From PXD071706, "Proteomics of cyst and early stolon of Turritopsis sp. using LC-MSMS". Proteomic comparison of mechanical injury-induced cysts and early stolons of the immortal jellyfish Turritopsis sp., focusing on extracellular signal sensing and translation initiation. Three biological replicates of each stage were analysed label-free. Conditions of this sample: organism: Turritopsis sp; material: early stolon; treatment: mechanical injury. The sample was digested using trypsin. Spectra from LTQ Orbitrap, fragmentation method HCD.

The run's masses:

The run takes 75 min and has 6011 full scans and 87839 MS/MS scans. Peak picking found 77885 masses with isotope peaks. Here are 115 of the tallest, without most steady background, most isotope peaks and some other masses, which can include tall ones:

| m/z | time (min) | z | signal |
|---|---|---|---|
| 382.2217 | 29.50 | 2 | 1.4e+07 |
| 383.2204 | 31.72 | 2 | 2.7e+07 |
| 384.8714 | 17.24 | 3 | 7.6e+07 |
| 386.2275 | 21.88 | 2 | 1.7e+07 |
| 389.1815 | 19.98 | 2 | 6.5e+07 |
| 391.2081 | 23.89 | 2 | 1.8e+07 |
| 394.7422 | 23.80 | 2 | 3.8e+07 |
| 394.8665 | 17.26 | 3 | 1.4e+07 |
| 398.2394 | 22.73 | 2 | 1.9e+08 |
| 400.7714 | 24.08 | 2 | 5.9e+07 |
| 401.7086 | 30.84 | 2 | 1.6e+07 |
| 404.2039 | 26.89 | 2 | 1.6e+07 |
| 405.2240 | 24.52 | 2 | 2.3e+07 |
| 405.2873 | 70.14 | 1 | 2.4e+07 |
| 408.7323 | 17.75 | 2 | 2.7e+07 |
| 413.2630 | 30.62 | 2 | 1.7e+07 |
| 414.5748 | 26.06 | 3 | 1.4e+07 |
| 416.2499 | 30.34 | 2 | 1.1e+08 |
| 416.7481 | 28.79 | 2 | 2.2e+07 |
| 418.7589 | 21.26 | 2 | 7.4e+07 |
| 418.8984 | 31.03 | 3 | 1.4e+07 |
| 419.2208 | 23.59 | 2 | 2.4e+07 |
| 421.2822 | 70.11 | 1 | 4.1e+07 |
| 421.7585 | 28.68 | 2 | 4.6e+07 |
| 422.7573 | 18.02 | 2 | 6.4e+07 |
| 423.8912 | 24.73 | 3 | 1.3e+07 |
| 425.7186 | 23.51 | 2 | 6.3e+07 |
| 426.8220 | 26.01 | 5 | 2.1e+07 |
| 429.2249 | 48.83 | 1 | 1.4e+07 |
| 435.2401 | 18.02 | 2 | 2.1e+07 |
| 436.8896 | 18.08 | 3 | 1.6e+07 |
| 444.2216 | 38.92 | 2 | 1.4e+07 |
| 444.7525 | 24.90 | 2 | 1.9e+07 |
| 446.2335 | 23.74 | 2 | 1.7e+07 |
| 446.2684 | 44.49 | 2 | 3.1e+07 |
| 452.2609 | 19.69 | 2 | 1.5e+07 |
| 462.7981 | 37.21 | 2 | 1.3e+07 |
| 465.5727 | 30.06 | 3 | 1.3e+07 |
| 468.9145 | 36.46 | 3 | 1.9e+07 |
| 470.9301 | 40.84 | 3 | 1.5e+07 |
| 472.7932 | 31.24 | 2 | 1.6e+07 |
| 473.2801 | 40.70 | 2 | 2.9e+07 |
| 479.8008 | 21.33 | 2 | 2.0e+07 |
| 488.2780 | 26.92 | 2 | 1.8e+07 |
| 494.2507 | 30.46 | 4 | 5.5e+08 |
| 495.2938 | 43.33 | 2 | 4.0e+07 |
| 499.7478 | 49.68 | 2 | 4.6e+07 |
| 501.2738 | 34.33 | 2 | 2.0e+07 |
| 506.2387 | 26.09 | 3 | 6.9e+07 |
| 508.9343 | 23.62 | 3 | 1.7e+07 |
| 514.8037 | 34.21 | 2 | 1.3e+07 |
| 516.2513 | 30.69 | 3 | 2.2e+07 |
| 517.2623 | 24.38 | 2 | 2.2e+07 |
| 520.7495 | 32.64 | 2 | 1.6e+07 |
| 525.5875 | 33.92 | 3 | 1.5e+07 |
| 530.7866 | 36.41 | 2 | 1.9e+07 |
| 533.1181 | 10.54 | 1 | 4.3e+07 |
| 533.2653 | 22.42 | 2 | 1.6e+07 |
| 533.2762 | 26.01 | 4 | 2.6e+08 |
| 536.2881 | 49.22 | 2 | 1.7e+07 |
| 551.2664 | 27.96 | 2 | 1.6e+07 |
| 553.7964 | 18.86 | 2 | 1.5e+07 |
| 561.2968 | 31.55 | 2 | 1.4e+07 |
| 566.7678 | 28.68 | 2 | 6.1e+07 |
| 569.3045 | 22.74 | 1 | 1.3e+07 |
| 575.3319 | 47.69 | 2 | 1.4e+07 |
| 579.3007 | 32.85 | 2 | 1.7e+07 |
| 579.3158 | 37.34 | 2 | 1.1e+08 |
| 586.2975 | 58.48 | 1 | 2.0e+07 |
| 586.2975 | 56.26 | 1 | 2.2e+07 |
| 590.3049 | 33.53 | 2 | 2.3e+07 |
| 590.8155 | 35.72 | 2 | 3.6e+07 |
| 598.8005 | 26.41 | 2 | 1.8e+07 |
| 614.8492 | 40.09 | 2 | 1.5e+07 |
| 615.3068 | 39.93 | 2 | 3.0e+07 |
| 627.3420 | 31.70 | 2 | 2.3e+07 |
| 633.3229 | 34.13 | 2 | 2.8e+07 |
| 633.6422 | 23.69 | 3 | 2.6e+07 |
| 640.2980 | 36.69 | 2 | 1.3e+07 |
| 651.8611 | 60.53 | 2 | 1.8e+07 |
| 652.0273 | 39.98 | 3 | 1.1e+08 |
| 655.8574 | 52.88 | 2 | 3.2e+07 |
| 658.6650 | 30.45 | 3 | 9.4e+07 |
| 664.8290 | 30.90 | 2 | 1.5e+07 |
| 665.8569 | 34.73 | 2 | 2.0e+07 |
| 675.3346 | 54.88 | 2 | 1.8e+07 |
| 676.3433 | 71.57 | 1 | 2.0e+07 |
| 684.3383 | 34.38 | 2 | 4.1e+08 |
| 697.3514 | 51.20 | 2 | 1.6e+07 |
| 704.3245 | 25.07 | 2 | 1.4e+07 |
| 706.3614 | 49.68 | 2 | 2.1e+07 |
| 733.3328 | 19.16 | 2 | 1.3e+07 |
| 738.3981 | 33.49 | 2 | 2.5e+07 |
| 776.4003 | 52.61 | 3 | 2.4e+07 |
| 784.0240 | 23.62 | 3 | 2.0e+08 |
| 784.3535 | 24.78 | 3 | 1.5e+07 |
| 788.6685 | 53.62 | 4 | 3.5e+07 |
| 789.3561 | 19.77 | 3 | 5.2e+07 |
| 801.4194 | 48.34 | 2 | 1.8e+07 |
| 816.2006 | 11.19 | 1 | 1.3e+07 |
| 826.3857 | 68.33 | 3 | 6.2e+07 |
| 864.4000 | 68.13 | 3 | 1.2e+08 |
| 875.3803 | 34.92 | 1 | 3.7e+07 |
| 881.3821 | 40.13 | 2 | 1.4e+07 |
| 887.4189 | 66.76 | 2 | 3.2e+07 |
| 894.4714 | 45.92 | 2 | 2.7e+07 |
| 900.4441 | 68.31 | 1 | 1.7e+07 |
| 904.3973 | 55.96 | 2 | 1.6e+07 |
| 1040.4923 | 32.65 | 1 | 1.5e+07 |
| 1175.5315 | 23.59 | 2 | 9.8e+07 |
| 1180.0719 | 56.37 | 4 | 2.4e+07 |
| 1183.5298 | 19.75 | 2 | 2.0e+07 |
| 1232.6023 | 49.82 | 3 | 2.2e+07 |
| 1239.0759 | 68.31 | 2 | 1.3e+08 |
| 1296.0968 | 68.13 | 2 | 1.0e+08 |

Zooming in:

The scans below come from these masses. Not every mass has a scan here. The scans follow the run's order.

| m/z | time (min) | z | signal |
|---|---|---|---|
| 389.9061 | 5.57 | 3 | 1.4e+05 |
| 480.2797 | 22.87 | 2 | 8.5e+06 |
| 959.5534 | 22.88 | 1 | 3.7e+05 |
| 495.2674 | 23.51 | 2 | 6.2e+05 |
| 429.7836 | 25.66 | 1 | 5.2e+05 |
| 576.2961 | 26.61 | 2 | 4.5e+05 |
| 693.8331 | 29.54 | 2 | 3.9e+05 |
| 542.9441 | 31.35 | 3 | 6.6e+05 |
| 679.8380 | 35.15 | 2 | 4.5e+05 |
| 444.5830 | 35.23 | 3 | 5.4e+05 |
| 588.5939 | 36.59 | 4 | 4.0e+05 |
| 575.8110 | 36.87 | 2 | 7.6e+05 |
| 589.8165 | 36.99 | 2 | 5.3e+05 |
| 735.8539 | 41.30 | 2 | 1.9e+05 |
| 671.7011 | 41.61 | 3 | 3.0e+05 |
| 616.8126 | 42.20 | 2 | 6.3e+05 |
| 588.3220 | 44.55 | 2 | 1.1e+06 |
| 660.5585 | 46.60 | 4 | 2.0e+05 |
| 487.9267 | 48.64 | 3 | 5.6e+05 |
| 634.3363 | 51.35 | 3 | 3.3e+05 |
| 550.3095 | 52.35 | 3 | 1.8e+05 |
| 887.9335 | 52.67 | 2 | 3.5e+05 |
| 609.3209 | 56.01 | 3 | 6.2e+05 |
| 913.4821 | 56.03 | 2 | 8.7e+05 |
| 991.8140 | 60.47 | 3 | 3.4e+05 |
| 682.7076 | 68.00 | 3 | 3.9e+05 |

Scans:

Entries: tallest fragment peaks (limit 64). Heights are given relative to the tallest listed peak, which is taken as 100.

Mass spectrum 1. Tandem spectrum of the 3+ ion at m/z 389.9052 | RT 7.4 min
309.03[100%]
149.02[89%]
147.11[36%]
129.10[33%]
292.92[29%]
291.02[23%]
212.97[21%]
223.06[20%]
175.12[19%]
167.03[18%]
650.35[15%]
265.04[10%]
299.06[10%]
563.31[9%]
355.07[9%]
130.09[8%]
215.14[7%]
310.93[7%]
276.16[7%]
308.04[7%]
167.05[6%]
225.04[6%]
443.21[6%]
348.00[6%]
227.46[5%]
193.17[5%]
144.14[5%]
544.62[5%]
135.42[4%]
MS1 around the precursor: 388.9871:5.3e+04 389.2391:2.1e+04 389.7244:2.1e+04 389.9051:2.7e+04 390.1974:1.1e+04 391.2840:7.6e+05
Suggested sequence: not identified

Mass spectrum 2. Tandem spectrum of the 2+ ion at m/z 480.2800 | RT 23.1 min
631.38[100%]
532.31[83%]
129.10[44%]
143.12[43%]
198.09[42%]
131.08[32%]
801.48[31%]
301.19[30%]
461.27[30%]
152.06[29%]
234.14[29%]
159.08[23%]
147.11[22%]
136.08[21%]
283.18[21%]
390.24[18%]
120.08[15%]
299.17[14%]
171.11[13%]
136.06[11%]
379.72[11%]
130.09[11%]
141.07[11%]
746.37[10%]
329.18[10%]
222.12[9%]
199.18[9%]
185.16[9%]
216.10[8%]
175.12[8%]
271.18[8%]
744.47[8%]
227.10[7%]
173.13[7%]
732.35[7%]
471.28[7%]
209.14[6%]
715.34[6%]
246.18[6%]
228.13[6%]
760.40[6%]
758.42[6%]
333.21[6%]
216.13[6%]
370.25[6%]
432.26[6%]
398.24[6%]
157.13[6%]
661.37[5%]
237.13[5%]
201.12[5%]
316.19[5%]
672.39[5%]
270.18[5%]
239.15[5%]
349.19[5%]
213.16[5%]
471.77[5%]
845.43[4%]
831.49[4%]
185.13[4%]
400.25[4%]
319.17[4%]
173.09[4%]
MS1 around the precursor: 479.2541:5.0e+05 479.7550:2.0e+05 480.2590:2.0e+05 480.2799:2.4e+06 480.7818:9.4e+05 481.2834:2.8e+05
Suggested sequence: GTGIVAAGVSK
How sure: 99%
Other candidates: nothing close
Ions assigned:
129.10 → y1-H2O
130.09 → y1-NH3
131.08 → a2
141.07 → b2-H2O
143.12 → internal GI-CO
147.11 → y1
159.08 → b2
171.11 → internal GI
185.16 → internal IV-CO
198.09 → b3-H2O
213.16 → internal IV
216.10 → b3
216.13 → y2-H2O
228.13 → internal AGV
234.14 → y2
270.18 → internal GIV
299.17 → internal VAAG
301.19 → a4
316.19 → y7²⁺
329.18 → b4
333.21 → y3
390.24 → y4
461.27 → y5
471.28 → prec-H2O²⁺
471.77 → prec-NH3²⁺
532.31 → y6
631.38 → y7
744.47 → y8
801.48 → y9

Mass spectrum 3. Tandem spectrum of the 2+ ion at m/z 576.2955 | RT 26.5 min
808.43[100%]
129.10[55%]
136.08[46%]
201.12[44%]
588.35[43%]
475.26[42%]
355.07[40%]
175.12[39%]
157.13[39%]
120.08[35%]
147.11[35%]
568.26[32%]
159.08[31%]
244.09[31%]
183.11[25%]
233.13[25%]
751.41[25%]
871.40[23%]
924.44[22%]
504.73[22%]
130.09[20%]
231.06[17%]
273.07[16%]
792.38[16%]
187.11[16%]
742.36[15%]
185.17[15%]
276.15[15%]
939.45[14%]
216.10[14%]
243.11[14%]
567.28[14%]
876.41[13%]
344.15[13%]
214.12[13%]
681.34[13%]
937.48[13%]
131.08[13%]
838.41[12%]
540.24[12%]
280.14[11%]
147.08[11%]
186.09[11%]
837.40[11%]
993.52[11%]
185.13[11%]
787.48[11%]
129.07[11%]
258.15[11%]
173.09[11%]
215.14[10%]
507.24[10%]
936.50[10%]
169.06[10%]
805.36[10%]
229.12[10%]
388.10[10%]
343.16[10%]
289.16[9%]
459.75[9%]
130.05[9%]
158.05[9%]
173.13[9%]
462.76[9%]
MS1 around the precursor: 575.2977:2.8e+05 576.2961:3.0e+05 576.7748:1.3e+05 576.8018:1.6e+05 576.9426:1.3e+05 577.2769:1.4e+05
Suggested sequence: TGGQGYLSVNR
How sure: 99%
Other candidates: nothing close
Ions assigned:
131.08 → a2
136.08 → imm(Y)
159.08 → b2
175.12 → y1
216.10 → b3
243.11 → internal GGQ
289.16 → y2
344.15 → b4
459.75 → y8-H2O²⁺
475.26 → y4
588.35 → y5
751.41 → y6
808.43 → y7
936.50 → y8
993.52 → y9

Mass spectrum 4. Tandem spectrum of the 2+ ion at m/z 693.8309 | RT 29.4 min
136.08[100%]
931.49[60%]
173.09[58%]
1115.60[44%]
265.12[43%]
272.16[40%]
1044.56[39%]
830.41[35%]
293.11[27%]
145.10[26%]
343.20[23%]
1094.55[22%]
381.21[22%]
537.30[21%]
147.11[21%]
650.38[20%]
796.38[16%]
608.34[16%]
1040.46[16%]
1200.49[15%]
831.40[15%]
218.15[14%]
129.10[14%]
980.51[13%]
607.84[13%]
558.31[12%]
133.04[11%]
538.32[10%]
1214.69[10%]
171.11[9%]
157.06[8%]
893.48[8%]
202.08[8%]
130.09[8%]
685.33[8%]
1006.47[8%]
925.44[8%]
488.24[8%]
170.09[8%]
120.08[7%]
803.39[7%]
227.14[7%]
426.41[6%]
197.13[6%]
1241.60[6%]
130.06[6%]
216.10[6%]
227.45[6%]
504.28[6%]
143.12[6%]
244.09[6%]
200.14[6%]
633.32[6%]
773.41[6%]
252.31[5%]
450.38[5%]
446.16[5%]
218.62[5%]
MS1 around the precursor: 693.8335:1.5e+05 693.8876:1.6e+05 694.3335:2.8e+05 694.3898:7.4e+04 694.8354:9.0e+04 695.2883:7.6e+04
Suggested sequence: YENSNEIGVYAK
How sure: 99%
Other candidates: nothing close
Ions assigned:
129.10 → y1-H2O
130.09 → y1-NH3
136.08 → imm(Y)
147.11 → y1
200.14 → y2-H2O
218.15 → y2
265.12 → a2
293.11 → b2
381.21 → y3
537.30 → y5
650.38 → y6
685.33 → prec-NH3²⁺
893.48 → y8
980.51 → y9
1006.47 → b9
1094.55 → y10

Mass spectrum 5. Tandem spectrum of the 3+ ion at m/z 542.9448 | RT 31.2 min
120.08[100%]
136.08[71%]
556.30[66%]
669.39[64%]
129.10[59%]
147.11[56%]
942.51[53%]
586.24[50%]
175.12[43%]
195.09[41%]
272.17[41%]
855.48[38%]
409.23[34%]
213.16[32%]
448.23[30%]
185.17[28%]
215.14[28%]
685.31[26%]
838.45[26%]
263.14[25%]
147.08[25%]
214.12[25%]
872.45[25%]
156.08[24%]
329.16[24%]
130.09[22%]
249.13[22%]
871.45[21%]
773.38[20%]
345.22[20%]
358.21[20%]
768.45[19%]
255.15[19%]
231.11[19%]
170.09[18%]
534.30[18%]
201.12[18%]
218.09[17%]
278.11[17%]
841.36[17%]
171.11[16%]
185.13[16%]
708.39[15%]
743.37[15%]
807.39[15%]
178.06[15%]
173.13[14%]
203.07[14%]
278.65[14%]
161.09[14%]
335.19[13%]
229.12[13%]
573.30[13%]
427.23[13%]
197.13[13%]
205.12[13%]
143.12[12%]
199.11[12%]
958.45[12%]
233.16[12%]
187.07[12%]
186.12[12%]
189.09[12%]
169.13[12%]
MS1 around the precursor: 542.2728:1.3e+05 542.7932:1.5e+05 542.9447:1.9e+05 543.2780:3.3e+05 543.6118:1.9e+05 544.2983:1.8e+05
Suggested sequence: GHYNNVSSVIFHPR
How sure: 99%
Other candidates: nothing close
Ions assigned:
120.08 → imm(F)
136.08 → imm(Y)
175.12 → y1
185.17 → internal VI-CO
186.12 → internal NV-CO
195.09 → b2
205.12 → y3²⁺
213.16 → internal VI
214.12 → internal NV
255.15 → y2-NH3
272.17 → y2
278.11 → internal YN
278.65 → y4²⁺
335.19 → y5²⁺
409.23 → y3
556.30 → y4
586.24 → b5
669.39 → y5
685.31 → b6
768.45 → y6
838.45 → y7-NH3
841.36 → b8-H2O
855.48 → y7
942.51 → y8
958.45 → b9

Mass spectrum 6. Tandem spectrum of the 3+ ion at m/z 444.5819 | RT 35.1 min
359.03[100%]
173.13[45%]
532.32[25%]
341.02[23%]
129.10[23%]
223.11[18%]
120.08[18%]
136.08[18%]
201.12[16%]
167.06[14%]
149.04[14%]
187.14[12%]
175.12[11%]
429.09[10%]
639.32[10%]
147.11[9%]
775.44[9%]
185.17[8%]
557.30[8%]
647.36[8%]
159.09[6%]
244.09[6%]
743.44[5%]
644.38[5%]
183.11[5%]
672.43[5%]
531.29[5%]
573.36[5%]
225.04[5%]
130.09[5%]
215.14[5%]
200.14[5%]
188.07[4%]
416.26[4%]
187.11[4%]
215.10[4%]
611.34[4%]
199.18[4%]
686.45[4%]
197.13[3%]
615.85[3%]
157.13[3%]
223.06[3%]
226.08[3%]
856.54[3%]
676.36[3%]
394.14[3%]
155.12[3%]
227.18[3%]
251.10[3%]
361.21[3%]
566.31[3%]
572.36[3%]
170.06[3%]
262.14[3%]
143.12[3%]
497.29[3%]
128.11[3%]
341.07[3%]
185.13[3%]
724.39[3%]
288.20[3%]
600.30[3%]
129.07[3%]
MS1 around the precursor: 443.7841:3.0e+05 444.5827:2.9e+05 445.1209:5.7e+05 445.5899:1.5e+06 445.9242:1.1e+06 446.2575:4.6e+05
Suggested sequence: TVENIKDPLFR
How sure: 99%
Other candidates: nothing close
Ions assigned:
120.08 → imm(F)
173.13 → a2
175.12 → y1
183.11 → b2-H2O
201.12 → b2
532.32 → y4
557.30 → y9-H2O²⁺
566.31 → y9²⁺
615.85 → y10²⁺
647.36 → y5
775.44 → y6

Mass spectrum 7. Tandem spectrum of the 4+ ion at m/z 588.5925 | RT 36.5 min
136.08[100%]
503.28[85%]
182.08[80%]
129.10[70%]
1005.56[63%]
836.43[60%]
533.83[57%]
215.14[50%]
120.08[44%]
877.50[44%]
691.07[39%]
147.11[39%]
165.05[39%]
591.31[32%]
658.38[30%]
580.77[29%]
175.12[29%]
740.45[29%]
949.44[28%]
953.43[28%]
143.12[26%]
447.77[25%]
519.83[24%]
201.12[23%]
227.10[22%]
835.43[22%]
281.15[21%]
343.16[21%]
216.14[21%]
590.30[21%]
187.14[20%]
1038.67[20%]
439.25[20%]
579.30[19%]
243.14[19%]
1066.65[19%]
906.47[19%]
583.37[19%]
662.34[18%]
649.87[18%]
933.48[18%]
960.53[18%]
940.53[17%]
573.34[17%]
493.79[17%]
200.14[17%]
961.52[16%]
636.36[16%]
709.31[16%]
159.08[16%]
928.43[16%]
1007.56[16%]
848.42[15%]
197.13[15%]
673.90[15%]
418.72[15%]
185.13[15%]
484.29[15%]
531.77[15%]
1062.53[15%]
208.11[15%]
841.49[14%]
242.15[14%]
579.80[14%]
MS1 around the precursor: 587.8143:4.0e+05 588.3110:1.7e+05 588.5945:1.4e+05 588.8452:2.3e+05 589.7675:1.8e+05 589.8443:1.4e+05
Suggested sequence: RPPIIYHQPPVIVHRPAVVY
How sure: 85%
Other candidates: nothing close
Ions assigned:
136.08 → imm(Y)
182.08 → y1
281.15 → y2
439.25 → b7²⁺
503.28 → b8²⁺
649.87 → b11²⁺
673.90 → y12²⁺
691.07 → b18³⁺
740.45 → b6
877.50 → b7
940.53 → y8
1005.56 → b8

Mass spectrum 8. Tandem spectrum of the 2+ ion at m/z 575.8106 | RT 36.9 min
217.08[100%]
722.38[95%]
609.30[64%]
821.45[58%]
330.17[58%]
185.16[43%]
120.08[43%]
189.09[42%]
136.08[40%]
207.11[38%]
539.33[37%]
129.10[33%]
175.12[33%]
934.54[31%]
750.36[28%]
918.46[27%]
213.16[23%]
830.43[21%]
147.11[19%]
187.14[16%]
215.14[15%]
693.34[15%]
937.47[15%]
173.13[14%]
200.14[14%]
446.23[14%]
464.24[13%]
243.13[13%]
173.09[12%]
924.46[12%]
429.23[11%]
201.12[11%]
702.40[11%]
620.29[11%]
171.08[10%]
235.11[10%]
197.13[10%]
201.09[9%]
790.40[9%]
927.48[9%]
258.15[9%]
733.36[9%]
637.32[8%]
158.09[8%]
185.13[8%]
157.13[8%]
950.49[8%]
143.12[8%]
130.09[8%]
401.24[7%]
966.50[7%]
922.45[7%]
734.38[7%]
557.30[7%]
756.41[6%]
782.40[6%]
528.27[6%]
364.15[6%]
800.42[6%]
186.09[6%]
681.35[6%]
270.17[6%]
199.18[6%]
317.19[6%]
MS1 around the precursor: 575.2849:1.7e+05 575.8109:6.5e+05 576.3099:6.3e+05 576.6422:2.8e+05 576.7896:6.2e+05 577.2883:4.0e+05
Suggested sequence: SELVIYEAAR
How sure: 99%
Other candidates: nothing close
Ions assigned:
136.08 → imm(Y)
158.09 → y1-NH3
173.09 → internal EA-CO
175.12 → y1
185.16 → internal LV-CO
189.09 → a2
201.09 → internal EA
213.16 → internal LV
215.14 → internal EL-CO
217.08 → b2
243.13 → internal EL
317.19 → y3
330.17 → b3
364.15 → internal YEA
446.23 → y4
609.30 → y5
722.38 → y6
821.45 → y7
934.54 → y8

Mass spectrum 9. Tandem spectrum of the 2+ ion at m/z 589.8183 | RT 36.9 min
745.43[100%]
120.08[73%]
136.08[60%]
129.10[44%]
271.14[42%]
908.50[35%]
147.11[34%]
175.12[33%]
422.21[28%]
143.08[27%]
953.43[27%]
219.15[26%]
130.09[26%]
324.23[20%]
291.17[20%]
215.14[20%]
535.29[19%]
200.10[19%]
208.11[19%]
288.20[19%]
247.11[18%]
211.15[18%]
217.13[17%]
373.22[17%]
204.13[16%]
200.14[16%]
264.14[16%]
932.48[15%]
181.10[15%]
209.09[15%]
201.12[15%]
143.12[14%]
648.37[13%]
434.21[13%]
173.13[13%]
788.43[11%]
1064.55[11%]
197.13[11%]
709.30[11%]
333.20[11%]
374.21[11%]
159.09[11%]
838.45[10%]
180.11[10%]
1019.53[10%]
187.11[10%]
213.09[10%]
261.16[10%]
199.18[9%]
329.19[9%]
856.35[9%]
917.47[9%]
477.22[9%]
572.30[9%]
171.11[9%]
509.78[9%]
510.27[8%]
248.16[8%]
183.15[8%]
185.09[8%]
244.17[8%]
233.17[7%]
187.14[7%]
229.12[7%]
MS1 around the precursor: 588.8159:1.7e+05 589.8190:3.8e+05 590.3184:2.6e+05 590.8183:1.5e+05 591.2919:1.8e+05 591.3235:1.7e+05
Suggested sequence: AAQYPLIMSGK
How sure: 99%
Other candidates: nothing close
Ions assigned:
129.10 → y1-H2O
130.09 → y1-NH3
136.08 → imm(Y)
143.08 → b2
147.11 → y1
183.15 → internal PL-CO
187.11 → y2-NH3
200.10 → internal AQ
204.13 → y2
211.15 → internal PL
271.14 → b3
291.17 → y3
324.23 → internal PLI
373.22 → y7²⁺
374.21 → internal YPL
422.21 → y4
434.21 → b4
509.78 → y9-H2O²⁺
510.27 → y9-NH3²⁺
535.29 → y5
648.37 → y6
745.43 → y7
908.50 → y8
1019.53 → y9-NH3

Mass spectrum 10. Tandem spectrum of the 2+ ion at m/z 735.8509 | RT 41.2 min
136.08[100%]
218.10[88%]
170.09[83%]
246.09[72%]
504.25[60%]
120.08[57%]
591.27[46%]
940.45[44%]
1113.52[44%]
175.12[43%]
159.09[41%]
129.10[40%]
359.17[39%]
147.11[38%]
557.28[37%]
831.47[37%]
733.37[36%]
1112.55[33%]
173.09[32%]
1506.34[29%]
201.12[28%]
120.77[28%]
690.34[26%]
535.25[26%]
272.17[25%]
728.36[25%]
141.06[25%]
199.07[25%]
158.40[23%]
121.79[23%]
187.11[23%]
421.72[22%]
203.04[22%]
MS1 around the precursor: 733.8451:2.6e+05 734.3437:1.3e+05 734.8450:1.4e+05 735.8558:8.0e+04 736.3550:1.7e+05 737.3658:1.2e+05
Suggested sequence: NMLTASYVSPEMK
How sure: 99%
Other candidates: nothing close
Ions assigned:
129.10 → y1-H2O
136.08 → imm(Y)
147.11 → y1
173.09 → internal TA
218.10 → a2
246.09 → b2
359.17 → b3
504.25 → y4
591.27 → y5
690.34 → y6
940.45 → y8

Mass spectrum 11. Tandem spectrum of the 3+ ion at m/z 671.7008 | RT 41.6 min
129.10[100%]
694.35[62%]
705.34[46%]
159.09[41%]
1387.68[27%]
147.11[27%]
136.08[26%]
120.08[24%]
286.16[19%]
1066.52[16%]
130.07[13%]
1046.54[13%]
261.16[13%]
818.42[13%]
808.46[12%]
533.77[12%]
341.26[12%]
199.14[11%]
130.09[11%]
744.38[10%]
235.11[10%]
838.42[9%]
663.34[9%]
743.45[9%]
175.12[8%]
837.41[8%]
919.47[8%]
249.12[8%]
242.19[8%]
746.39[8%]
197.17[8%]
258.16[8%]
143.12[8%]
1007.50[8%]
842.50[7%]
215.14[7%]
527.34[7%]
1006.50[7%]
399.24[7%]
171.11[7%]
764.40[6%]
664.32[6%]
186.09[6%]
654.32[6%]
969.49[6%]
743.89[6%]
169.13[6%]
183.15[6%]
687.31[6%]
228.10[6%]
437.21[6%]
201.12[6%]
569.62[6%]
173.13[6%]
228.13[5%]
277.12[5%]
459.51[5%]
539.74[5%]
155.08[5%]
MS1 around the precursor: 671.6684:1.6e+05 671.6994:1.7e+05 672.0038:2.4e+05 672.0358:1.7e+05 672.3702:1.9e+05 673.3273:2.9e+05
Suggested sequence: KLVWVPSEEHGFVSASIK
How sure: 90%
Other candidates: nothing close
Ions assigned:
120.08 → imm(F)
129.10 → y1-H2O
130.09 → y1-NH3
147.11 → y1
159.09 → imm(W)
201.12 → y4-NH3²⁺
242.19 → b2
341.26 → b3
399.24 → internal LVW
527.34 → b4
694.35 → y13²⁺
743.89 → y14²⁺
746.39 → b13-NH3²⁺
808.46 → y8
1387.68 → y13

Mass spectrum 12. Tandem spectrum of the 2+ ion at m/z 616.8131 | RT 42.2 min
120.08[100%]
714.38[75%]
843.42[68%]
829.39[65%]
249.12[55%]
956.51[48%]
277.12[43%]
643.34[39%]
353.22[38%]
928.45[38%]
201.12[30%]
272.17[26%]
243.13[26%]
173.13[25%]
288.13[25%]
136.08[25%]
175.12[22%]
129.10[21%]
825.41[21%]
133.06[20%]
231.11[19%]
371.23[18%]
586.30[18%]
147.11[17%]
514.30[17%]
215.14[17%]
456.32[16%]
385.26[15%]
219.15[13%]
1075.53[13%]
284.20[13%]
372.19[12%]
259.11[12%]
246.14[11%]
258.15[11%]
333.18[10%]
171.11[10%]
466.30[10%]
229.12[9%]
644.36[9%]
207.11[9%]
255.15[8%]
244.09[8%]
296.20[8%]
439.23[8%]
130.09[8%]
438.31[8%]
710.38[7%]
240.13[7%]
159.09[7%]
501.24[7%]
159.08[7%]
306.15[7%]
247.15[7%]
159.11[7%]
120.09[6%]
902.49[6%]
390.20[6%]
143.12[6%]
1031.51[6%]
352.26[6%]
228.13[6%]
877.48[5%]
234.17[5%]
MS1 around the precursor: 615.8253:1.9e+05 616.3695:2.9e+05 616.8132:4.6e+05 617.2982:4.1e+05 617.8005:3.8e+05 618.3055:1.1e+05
Suggested sequence: EFLEAEELPR
How sure: 99%
Other candidates: nothing close
Ions assigned:
120.08 → imm(F)
175.12 → y1
215.14 → internal LE-CO
243.13 → internal LE
249.12 → a2
255.15 → y2-NH3
259.11 → b2-H2O
272.17 → y2
277.12 → b2
372.19 → b3-H2O
385.26 → y3
390.20 → b3
514.30 → y4
643.34 → y5
714.38 → y6
825.41 → y7-H2O
843.42 → y7
956.51 → y8

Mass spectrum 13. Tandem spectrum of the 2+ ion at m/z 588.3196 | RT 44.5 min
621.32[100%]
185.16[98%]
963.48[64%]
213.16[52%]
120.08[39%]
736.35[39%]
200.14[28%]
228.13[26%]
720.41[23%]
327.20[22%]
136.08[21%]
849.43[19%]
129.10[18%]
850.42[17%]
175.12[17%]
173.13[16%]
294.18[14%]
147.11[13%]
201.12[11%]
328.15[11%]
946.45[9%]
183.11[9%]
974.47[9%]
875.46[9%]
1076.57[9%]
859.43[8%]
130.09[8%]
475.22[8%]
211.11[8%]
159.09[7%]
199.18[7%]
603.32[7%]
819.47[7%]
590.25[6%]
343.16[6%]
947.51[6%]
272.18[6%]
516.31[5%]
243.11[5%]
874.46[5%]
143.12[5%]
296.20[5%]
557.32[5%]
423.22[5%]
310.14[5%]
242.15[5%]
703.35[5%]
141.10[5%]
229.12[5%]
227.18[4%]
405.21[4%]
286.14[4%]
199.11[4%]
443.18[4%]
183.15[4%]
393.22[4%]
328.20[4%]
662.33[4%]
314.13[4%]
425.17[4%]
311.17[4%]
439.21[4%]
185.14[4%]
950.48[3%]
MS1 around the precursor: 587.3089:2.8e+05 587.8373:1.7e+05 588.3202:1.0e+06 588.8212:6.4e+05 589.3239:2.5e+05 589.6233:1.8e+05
Suggested sequence: VLNIDPTEFK
How sure: 99%
Other candidates: nothing close
Ions assigned:
120.08 → imm(F)
129.10 → y1-H2O
130.09 → y1-NH3
147.11 → y1
185.16 → a2
199.11 → internal PT
200.14 → internal LN-CO
201.12 → internal ID-CO
213.16 → b2
228.13 → internal LN
229.12 → internal ID
294.18 → y2
310.14 → internal PTE-H2O
311.17 → y5²⁺
314.13 → internal DPT
327.20 → b3
328.15 → internal PTE
343.16 → internal NID
405.21 → y3-H2O
423.22 → y3
443.18 → internal DPTE
475.22 → internal PTEF
603.32 → y5-H2O
621.32 → y5
736.35 → y6
849.43 → y7
946.45 → y8-NH3
963.48 → y8
1076.57 → y9

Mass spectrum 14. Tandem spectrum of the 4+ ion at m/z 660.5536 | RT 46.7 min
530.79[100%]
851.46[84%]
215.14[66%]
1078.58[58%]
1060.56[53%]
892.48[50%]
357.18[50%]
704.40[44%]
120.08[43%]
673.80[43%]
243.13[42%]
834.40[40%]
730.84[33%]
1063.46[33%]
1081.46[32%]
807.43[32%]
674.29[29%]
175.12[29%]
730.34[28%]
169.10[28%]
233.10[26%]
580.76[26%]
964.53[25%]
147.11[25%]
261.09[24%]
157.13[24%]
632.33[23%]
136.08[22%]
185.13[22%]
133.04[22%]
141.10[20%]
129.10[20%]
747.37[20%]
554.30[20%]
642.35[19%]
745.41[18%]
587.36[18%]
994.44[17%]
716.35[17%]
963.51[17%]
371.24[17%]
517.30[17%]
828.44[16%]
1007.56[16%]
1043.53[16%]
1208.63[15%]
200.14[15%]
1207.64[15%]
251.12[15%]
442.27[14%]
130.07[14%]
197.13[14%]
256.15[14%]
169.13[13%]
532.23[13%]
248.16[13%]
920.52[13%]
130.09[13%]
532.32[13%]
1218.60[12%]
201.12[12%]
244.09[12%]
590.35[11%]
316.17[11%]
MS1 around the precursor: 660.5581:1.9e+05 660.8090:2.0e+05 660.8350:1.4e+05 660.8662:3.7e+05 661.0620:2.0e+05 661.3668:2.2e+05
Suggested sequence: TTFFHHEYPWIVSC(+57.02)SDDQTIR
How sure: 99%
Other candidates: nothing close
Ions assigned:
120.08 → imm(F)
133.04 → imm(C(cam))
136.08 → imm(Y)
175.12 → y1
371.24 → y3-H2O
517.30 → y4
532.23 → b8²⁺
580.76 → b9²⁺
632.33 → y5
673.80 → b10²⁺
730.34 → b11²⁺
730.84 → b11²⁺ 13C
747.37 → y6
834.40 → y7
994.44 → y8
1063.46 → b8
1081.46 → y9

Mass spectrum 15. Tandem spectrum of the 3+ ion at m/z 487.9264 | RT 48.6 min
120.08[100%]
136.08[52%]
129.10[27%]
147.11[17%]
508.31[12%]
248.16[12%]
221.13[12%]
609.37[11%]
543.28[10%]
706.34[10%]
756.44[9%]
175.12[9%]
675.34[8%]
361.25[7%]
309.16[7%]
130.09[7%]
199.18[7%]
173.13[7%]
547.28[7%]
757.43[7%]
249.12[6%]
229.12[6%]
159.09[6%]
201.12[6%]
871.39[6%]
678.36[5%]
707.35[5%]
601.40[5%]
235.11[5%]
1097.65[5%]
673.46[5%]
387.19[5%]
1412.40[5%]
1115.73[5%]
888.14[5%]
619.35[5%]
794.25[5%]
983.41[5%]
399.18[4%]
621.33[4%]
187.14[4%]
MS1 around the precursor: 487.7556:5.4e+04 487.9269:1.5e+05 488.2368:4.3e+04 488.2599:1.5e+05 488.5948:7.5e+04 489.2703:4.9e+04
Suggested sequence: KIGDEYFTFLTK
How sure: 99%
Other candidates: nothing close
Ions assigned:
120.08 → imm(F)
129.10 → y1-H2O
130.09 → y1-NH3
136.08 → imm(Y)
147.11 → y1
221.13 → internal FT-CO
248.16 → y2
249.12 → internal FT
361.25 → y3
508.31 → y4
543.28 → b5
609.37 → y5
706.34 → b6
756.44 → y6

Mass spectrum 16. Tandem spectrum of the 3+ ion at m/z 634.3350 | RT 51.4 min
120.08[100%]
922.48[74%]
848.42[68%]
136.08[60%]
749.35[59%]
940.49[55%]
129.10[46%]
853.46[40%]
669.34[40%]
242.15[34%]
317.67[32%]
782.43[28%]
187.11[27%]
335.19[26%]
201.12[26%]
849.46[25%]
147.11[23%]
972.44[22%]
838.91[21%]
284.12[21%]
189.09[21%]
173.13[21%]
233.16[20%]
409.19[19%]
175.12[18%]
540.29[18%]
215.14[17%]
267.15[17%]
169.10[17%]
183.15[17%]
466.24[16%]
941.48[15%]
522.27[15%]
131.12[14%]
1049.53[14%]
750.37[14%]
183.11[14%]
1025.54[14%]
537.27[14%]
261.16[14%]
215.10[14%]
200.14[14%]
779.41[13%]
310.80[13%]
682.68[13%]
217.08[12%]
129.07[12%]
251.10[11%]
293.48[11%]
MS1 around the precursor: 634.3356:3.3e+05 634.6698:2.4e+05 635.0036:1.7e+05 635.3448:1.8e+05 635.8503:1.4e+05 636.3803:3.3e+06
Suggested sequence: IFAAHEIASIVDPAMSTK
How sure: 99%
Other candidates: nothing close
Ions assigned:
120.08 → imm(F)
129.10 → y1-H2O
147.11 → y1
169.10 → internal PA
173.13 → internal SI-CO
183.11 → internal SI-H2O
187.11 → internal VD-CO
189.09 → internal ST
201.12 → internal SI
215.10 → internal VD
233.16 → a2
261.16 → b2
284.12 → internal DPA
317.67 → y6²⁺
335.19 → y3
409.19 → internal AAHE
466.24 → y4
522.27 → b5-H2O
537.27 → y5
540.29 → b5
669.34 → b6
749.35 → y7
782.43 → b7
848.42 → y8
853.46 → b8
922.48 → b9-H2O
940.49 → b9

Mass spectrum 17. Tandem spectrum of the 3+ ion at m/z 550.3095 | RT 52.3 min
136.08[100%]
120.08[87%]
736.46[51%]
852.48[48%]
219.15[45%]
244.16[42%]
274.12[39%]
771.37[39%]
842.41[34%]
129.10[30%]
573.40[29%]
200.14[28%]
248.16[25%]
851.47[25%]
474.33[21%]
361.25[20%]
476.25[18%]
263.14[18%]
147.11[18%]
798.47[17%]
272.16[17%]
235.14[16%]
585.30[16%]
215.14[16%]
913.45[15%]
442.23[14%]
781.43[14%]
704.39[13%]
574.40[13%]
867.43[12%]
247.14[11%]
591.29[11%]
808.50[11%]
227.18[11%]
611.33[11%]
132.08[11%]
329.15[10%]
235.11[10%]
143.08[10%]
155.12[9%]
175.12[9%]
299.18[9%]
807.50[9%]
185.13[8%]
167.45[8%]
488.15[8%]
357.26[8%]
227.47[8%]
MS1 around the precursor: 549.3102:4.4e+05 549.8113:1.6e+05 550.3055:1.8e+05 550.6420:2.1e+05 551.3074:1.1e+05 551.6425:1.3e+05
Suggested sequence: KPDIMADAAYVILTK
How sure: 99%
Other candidates: nothing close
Ions assigned:
129.10 → y1-H2O
136.08 → imm(Y)
147.11 → y1
248.16 → y2
329.15 → internal ADAA
361.25 → y3
474.33 → y4
573.40 → y5
585.30 → b5
736.46 → y6
771.37 → b7
807.50 → y7
842.41 → b8
913.45 → b9

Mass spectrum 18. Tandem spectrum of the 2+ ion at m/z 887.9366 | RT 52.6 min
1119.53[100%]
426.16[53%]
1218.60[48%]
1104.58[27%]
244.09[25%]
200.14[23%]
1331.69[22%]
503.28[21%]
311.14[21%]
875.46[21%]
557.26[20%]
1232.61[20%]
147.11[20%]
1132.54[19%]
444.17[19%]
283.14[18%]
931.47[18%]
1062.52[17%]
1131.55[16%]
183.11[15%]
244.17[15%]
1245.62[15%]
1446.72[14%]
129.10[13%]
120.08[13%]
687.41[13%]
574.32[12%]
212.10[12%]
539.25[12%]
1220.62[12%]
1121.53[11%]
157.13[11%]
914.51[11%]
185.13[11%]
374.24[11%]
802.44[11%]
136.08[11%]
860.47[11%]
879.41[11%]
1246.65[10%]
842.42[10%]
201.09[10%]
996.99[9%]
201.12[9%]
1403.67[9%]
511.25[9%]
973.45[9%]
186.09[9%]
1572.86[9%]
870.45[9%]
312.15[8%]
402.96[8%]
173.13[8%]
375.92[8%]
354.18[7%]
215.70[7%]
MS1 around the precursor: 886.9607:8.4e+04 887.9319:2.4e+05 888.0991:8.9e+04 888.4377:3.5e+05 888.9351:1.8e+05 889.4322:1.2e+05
Suggested sequence: EAGADIVGMEDLAEQVK
How sure: 99%
Other candidates: nothing close
Ions assigned:
129.10 → y1-H2O
147.11 → y1
157.13 → internal LA-CO
185.13 → internal LA
201.09 → b2
244.09 → internal GAD
311.14 → b4-H2O
374.24 → y3
426.16 → b5-H2O
444.17 → b5
503.28 → y4
539.25 → b6-H2O
557.26 → b6
574.32 → y5
687.41 → y6
802.44 → y7
879.41 → prec-NH3²⁺
931.47 → y8
1062.52 → y9
1119.53 → y10
1218.60 → y11
1331.69 → y12
1446.72 → y13

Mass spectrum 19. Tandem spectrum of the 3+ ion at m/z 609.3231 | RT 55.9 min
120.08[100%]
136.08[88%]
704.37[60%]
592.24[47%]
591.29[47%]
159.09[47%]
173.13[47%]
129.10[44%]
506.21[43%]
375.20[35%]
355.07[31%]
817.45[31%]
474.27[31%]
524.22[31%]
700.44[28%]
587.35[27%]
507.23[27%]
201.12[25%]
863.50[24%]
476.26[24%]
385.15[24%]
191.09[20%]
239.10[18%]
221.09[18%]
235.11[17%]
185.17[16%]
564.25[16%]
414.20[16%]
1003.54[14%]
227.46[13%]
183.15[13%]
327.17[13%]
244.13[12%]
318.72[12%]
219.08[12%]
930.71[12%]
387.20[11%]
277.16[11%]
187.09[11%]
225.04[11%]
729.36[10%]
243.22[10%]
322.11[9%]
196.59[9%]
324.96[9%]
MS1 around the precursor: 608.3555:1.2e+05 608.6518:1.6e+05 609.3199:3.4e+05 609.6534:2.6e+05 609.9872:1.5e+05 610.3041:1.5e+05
Suggested sequence: MSLAPTQSFYLIVNNK
How sure: 90%
Other candidates: nothing close
Ions assigned:
120.08 → imm(F)
129.10 → y1-H2O
136.08 → imm(Y)
191.09 → a2
219.08 → b2
244.13 → y2-NH3
327.17 → internal PTQ
375.20 → y3
414.20 → internal PTQS
474.27 → y4
587.35 → y5
700.44 → y6
729.36 → b7
863.50 → y7

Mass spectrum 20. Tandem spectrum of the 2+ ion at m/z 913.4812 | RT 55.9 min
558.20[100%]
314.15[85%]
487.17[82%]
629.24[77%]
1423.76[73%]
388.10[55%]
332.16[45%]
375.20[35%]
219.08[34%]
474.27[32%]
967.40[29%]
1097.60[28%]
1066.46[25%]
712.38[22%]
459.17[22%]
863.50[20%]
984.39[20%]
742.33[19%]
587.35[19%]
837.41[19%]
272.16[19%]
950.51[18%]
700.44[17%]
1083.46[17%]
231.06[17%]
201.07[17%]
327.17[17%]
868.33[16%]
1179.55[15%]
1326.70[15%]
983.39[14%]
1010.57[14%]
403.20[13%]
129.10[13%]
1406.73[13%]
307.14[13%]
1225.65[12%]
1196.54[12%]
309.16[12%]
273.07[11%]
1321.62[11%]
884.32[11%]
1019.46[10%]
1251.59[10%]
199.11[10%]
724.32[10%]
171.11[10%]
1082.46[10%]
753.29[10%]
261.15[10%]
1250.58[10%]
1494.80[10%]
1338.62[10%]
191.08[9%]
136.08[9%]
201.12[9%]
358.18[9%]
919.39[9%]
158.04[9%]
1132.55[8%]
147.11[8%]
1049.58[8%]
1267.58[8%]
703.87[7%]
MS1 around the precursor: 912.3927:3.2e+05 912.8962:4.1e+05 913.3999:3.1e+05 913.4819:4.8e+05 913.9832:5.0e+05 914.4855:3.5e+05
The same neutral mass as scan 19, at another charge and at about the same time. The peaks in common include that scan's b2, y3, y4, y5, y6 and y7.
Suggested sequence: MSLAPTQSFYLIVNNK
How sure: 99%
Other candidates: nothing close
Ions assigned:
129.10 → y1-H2O
136.08 → imm(Y)
147.11 → y1
171.11 → internal PT-CO
191.08 → a2
199.11 → internal PT
201.07 → b2-H2O
201.12 → internal SL
219.08 → b2
261.15 → y2
272.16 → internal SLA
309.16 → internal PTQ-H2O
314.15 → b3-H2O
327.17 → internal PTQ
332.16 → b3
358.18 → y3-NH3
375.20 → y3
403.20 → b4
474.27 → y4
587.35 → y5
700.44 → y6
703.87 → y12-NH3²⁺
712.38 → y12²⁺
863.50 → y7
1010.57 → y8
1097.60 → y9
1225.65 → y10
1326.70 → y11
1406.73 → y12-NH3
1423.76 → y12
1494.80 → y13

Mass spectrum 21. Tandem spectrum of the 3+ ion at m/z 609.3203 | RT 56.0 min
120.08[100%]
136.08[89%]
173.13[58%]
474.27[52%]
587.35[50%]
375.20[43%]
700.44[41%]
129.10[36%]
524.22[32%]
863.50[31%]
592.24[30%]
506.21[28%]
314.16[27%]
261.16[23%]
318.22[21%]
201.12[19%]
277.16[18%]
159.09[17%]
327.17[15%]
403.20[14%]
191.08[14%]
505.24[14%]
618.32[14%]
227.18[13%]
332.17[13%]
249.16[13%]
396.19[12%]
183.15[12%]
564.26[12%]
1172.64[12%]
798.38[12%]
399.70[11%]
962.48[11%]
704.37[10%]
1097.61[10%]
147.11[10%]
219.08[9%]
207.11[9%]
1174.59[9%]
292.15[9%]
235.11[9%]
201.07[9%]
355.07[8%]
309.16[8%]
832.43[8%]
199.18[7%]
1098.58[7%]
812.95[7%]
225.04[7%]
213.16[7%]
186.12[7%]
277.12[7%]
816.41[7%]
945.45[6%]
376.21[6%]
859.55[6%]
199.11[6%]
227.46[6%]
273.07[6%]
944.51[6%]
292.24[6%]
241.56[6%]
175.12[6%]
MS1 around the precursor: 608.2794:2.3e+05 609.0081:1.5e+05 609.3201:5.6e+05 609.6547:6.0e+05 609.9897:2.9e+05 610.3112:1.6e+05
Same precursor as scan 19 and at about the same time. Recurring here: that scan's b2, y3, y4, y5, y6 and y7.
Suggested sequence: MSLAPTQSFYLIVNNK
How sure: 99%
Other candidates: nothing close
Ions assigned:
120.08 → imm(F)
129.10 → y1-H2O
136.08 → imm(Y)
147.11 → y1
173.13 → internal SL-CO
191.08 → a2
199.11 → internal PT
199.18 → internal LI-CO
201.07 → b2-H2O
201.12 → internal SL
207.11 → internal SF-CO
213.16 → internal IV
219.08 → b2
227.18 → internal LI
235.11 → internal SF
249.16 → internal YL-CO
261.16 → y2
277.16 → internal YL
309.16 → internal PTQ-H2O
314.16 → b3-H2O
327.17 → internal PTQ
332.17 → b3
375.20 → y3
403.20 → b4
474.27 → y4
587.35 → y5
700.44 → y6
798.38 → b8-H2O
863.50 → y7
945.45 → b9-H2O
1097.61 → y9

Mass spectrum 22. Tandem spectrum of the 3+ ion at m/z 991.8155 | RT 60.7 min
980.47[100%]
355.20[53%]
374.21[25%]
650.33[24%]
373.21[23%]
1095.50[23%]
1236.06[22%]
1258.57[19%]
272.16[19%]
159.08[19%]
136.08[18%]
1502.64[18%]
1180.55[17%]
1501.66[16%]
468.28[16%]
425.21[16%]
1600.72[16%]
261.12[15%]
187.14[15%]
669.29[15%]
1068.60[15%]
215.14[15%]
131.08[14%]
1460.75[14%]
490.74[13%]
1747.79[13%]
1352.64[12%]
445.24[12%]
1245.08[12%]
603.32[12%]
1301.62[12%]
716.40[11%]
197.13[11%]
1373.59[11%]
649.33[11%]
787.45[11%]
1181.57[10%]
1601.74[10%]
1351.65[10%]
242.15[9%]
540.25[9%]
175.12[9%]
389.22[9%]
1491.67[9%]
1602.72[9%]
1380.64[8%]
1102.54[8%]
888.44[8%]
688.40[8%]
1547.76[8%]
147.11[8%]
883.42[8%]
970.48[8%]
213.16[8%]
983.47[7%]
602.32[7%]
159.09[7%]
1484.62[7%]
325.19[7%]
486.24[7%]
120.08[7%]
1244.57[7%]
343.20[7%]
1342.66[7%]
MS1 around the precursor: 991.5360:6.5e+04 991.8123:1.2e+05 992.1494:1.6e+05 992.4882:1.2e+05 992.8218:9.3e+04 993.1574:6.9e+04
Suggested sequence: SALTIQFIQSHFVQDYDPTIEDSYR
How sure: 99%
Other candidates: nothing close
Ions assigned:
120.08 → imm(F)
131.08 → a2
136.08 → imm(Y)
159.08 → b2
175.12 → y1
187.14 → internal LT-CO
197.13 → internal LT-H2O
215.14 → internal LT
242.15 → internal IQ
272.16 → b3
325.19 → internal TIQ-H2O
343.20 → internal TIQ
355.20 → b4-H2O
373.21 → b4
389.22 → internal IQF
425.21 → y3
468.28 → b5-H2O
490.74 → y8²⁺
540.25 → y4
669.29 → y5
883.42 → y7
980.47 → y8
1095.50 → y9
1180.55 → y19²⁺
1236.06 → y20-NH3²⁺
1244.57 → y20²⁺
1245.08 → y20²⁺ 13C
1258.57 → y10
1342.66 → y22-H2O²⁺
1351.65 → y22²⁺
1373.59 → y11
1484.62 → y12-NH3
1501.66 → y12
1600.72 → y13
1747.79 → y14

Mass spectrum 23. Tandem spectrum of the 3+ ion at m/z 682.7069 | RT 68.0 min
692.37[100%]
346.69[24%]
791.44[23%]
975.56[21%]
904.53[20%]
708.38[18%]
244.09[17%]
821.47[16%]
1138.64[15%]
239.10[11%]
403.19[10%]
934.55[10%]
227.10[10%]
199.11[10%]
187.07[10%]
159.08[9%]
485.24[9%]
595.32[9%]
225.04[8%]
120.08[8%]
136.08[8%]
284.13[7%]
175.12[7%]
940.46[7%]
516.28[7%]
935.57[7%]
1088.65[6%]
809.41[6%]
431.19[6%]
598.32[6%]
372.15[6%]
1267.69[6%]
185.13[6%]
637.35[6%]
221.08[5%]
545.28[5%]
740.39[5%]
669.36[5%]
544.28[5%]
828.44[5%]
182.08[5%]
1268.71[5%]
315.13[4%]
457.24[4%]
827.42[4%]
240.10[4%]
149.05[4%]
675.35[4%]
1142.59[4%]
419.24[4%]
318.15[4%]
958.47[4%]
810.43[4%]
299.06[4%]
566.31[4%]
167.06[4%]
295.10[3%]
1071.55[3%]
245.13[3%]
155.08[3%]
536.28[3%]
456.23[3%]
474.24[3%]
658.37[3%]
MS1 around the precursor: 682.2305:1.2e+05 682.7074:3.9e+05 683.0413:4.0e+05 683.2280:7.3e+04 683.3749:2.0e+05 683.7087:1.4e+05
Suggested sequence: no peptide assigned

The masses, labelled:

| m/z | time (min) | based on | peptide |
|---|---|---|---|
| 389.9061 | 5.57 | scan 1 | unassigned |
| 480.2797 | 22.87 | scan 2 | GTGIVAAGVSK |
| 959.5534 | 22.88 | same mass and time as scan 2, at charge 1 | GTGIVAAGVSK |
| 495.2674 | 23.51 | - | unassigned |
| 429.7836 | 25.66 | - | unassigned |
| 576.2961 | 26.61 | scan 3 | TGGQGYLSVNR |
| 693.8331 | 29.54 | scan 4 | YENSNEIGVYAK |
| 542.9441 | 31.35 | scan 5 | GHYNNVSSVIFHPR |
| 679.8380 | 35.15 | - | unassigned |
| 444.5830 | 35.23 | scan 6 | TVENIKDPLFR |
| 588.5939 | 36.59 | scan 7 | RPPIIYHQPPVIVHRPAVVY |
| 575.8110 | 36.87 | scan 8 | SELVIYEAAR |
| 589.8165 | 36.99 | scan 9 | AAQYPLIMSGK |
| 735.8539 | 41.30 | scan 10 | NMLTASYVSPEMK |
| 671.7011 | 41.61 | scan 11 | KLVWVPSEEHGFVSASIK |
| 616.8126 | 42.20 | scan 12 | EFLEAEELPR |
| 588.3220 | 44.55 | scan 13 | VLNIDPTEFK |
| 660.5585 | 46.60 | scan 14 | TTFFHHEYPWIVSC(+57.02)SDDQTIR |
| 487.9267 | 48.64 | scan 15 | KIGDEYFTFLTK |
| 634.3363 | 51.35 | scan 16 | IFAAHEIASIVDPAMSTK |
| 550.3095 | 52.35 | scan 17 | KPDIMADAAYVILTK |
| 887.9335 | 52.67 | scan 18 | EAGADIVGMEDLAEQVK |
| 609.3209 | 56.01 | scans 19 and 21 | MSLAPTQSFYLIVNNK |
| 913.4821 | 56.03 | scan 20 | MSLAPTQSFYLIVNNK |
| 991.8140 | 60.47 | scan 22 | SALTIQFIQSHFVQDYDPTIEDSYR |
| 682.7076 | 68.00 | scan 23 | unassigned |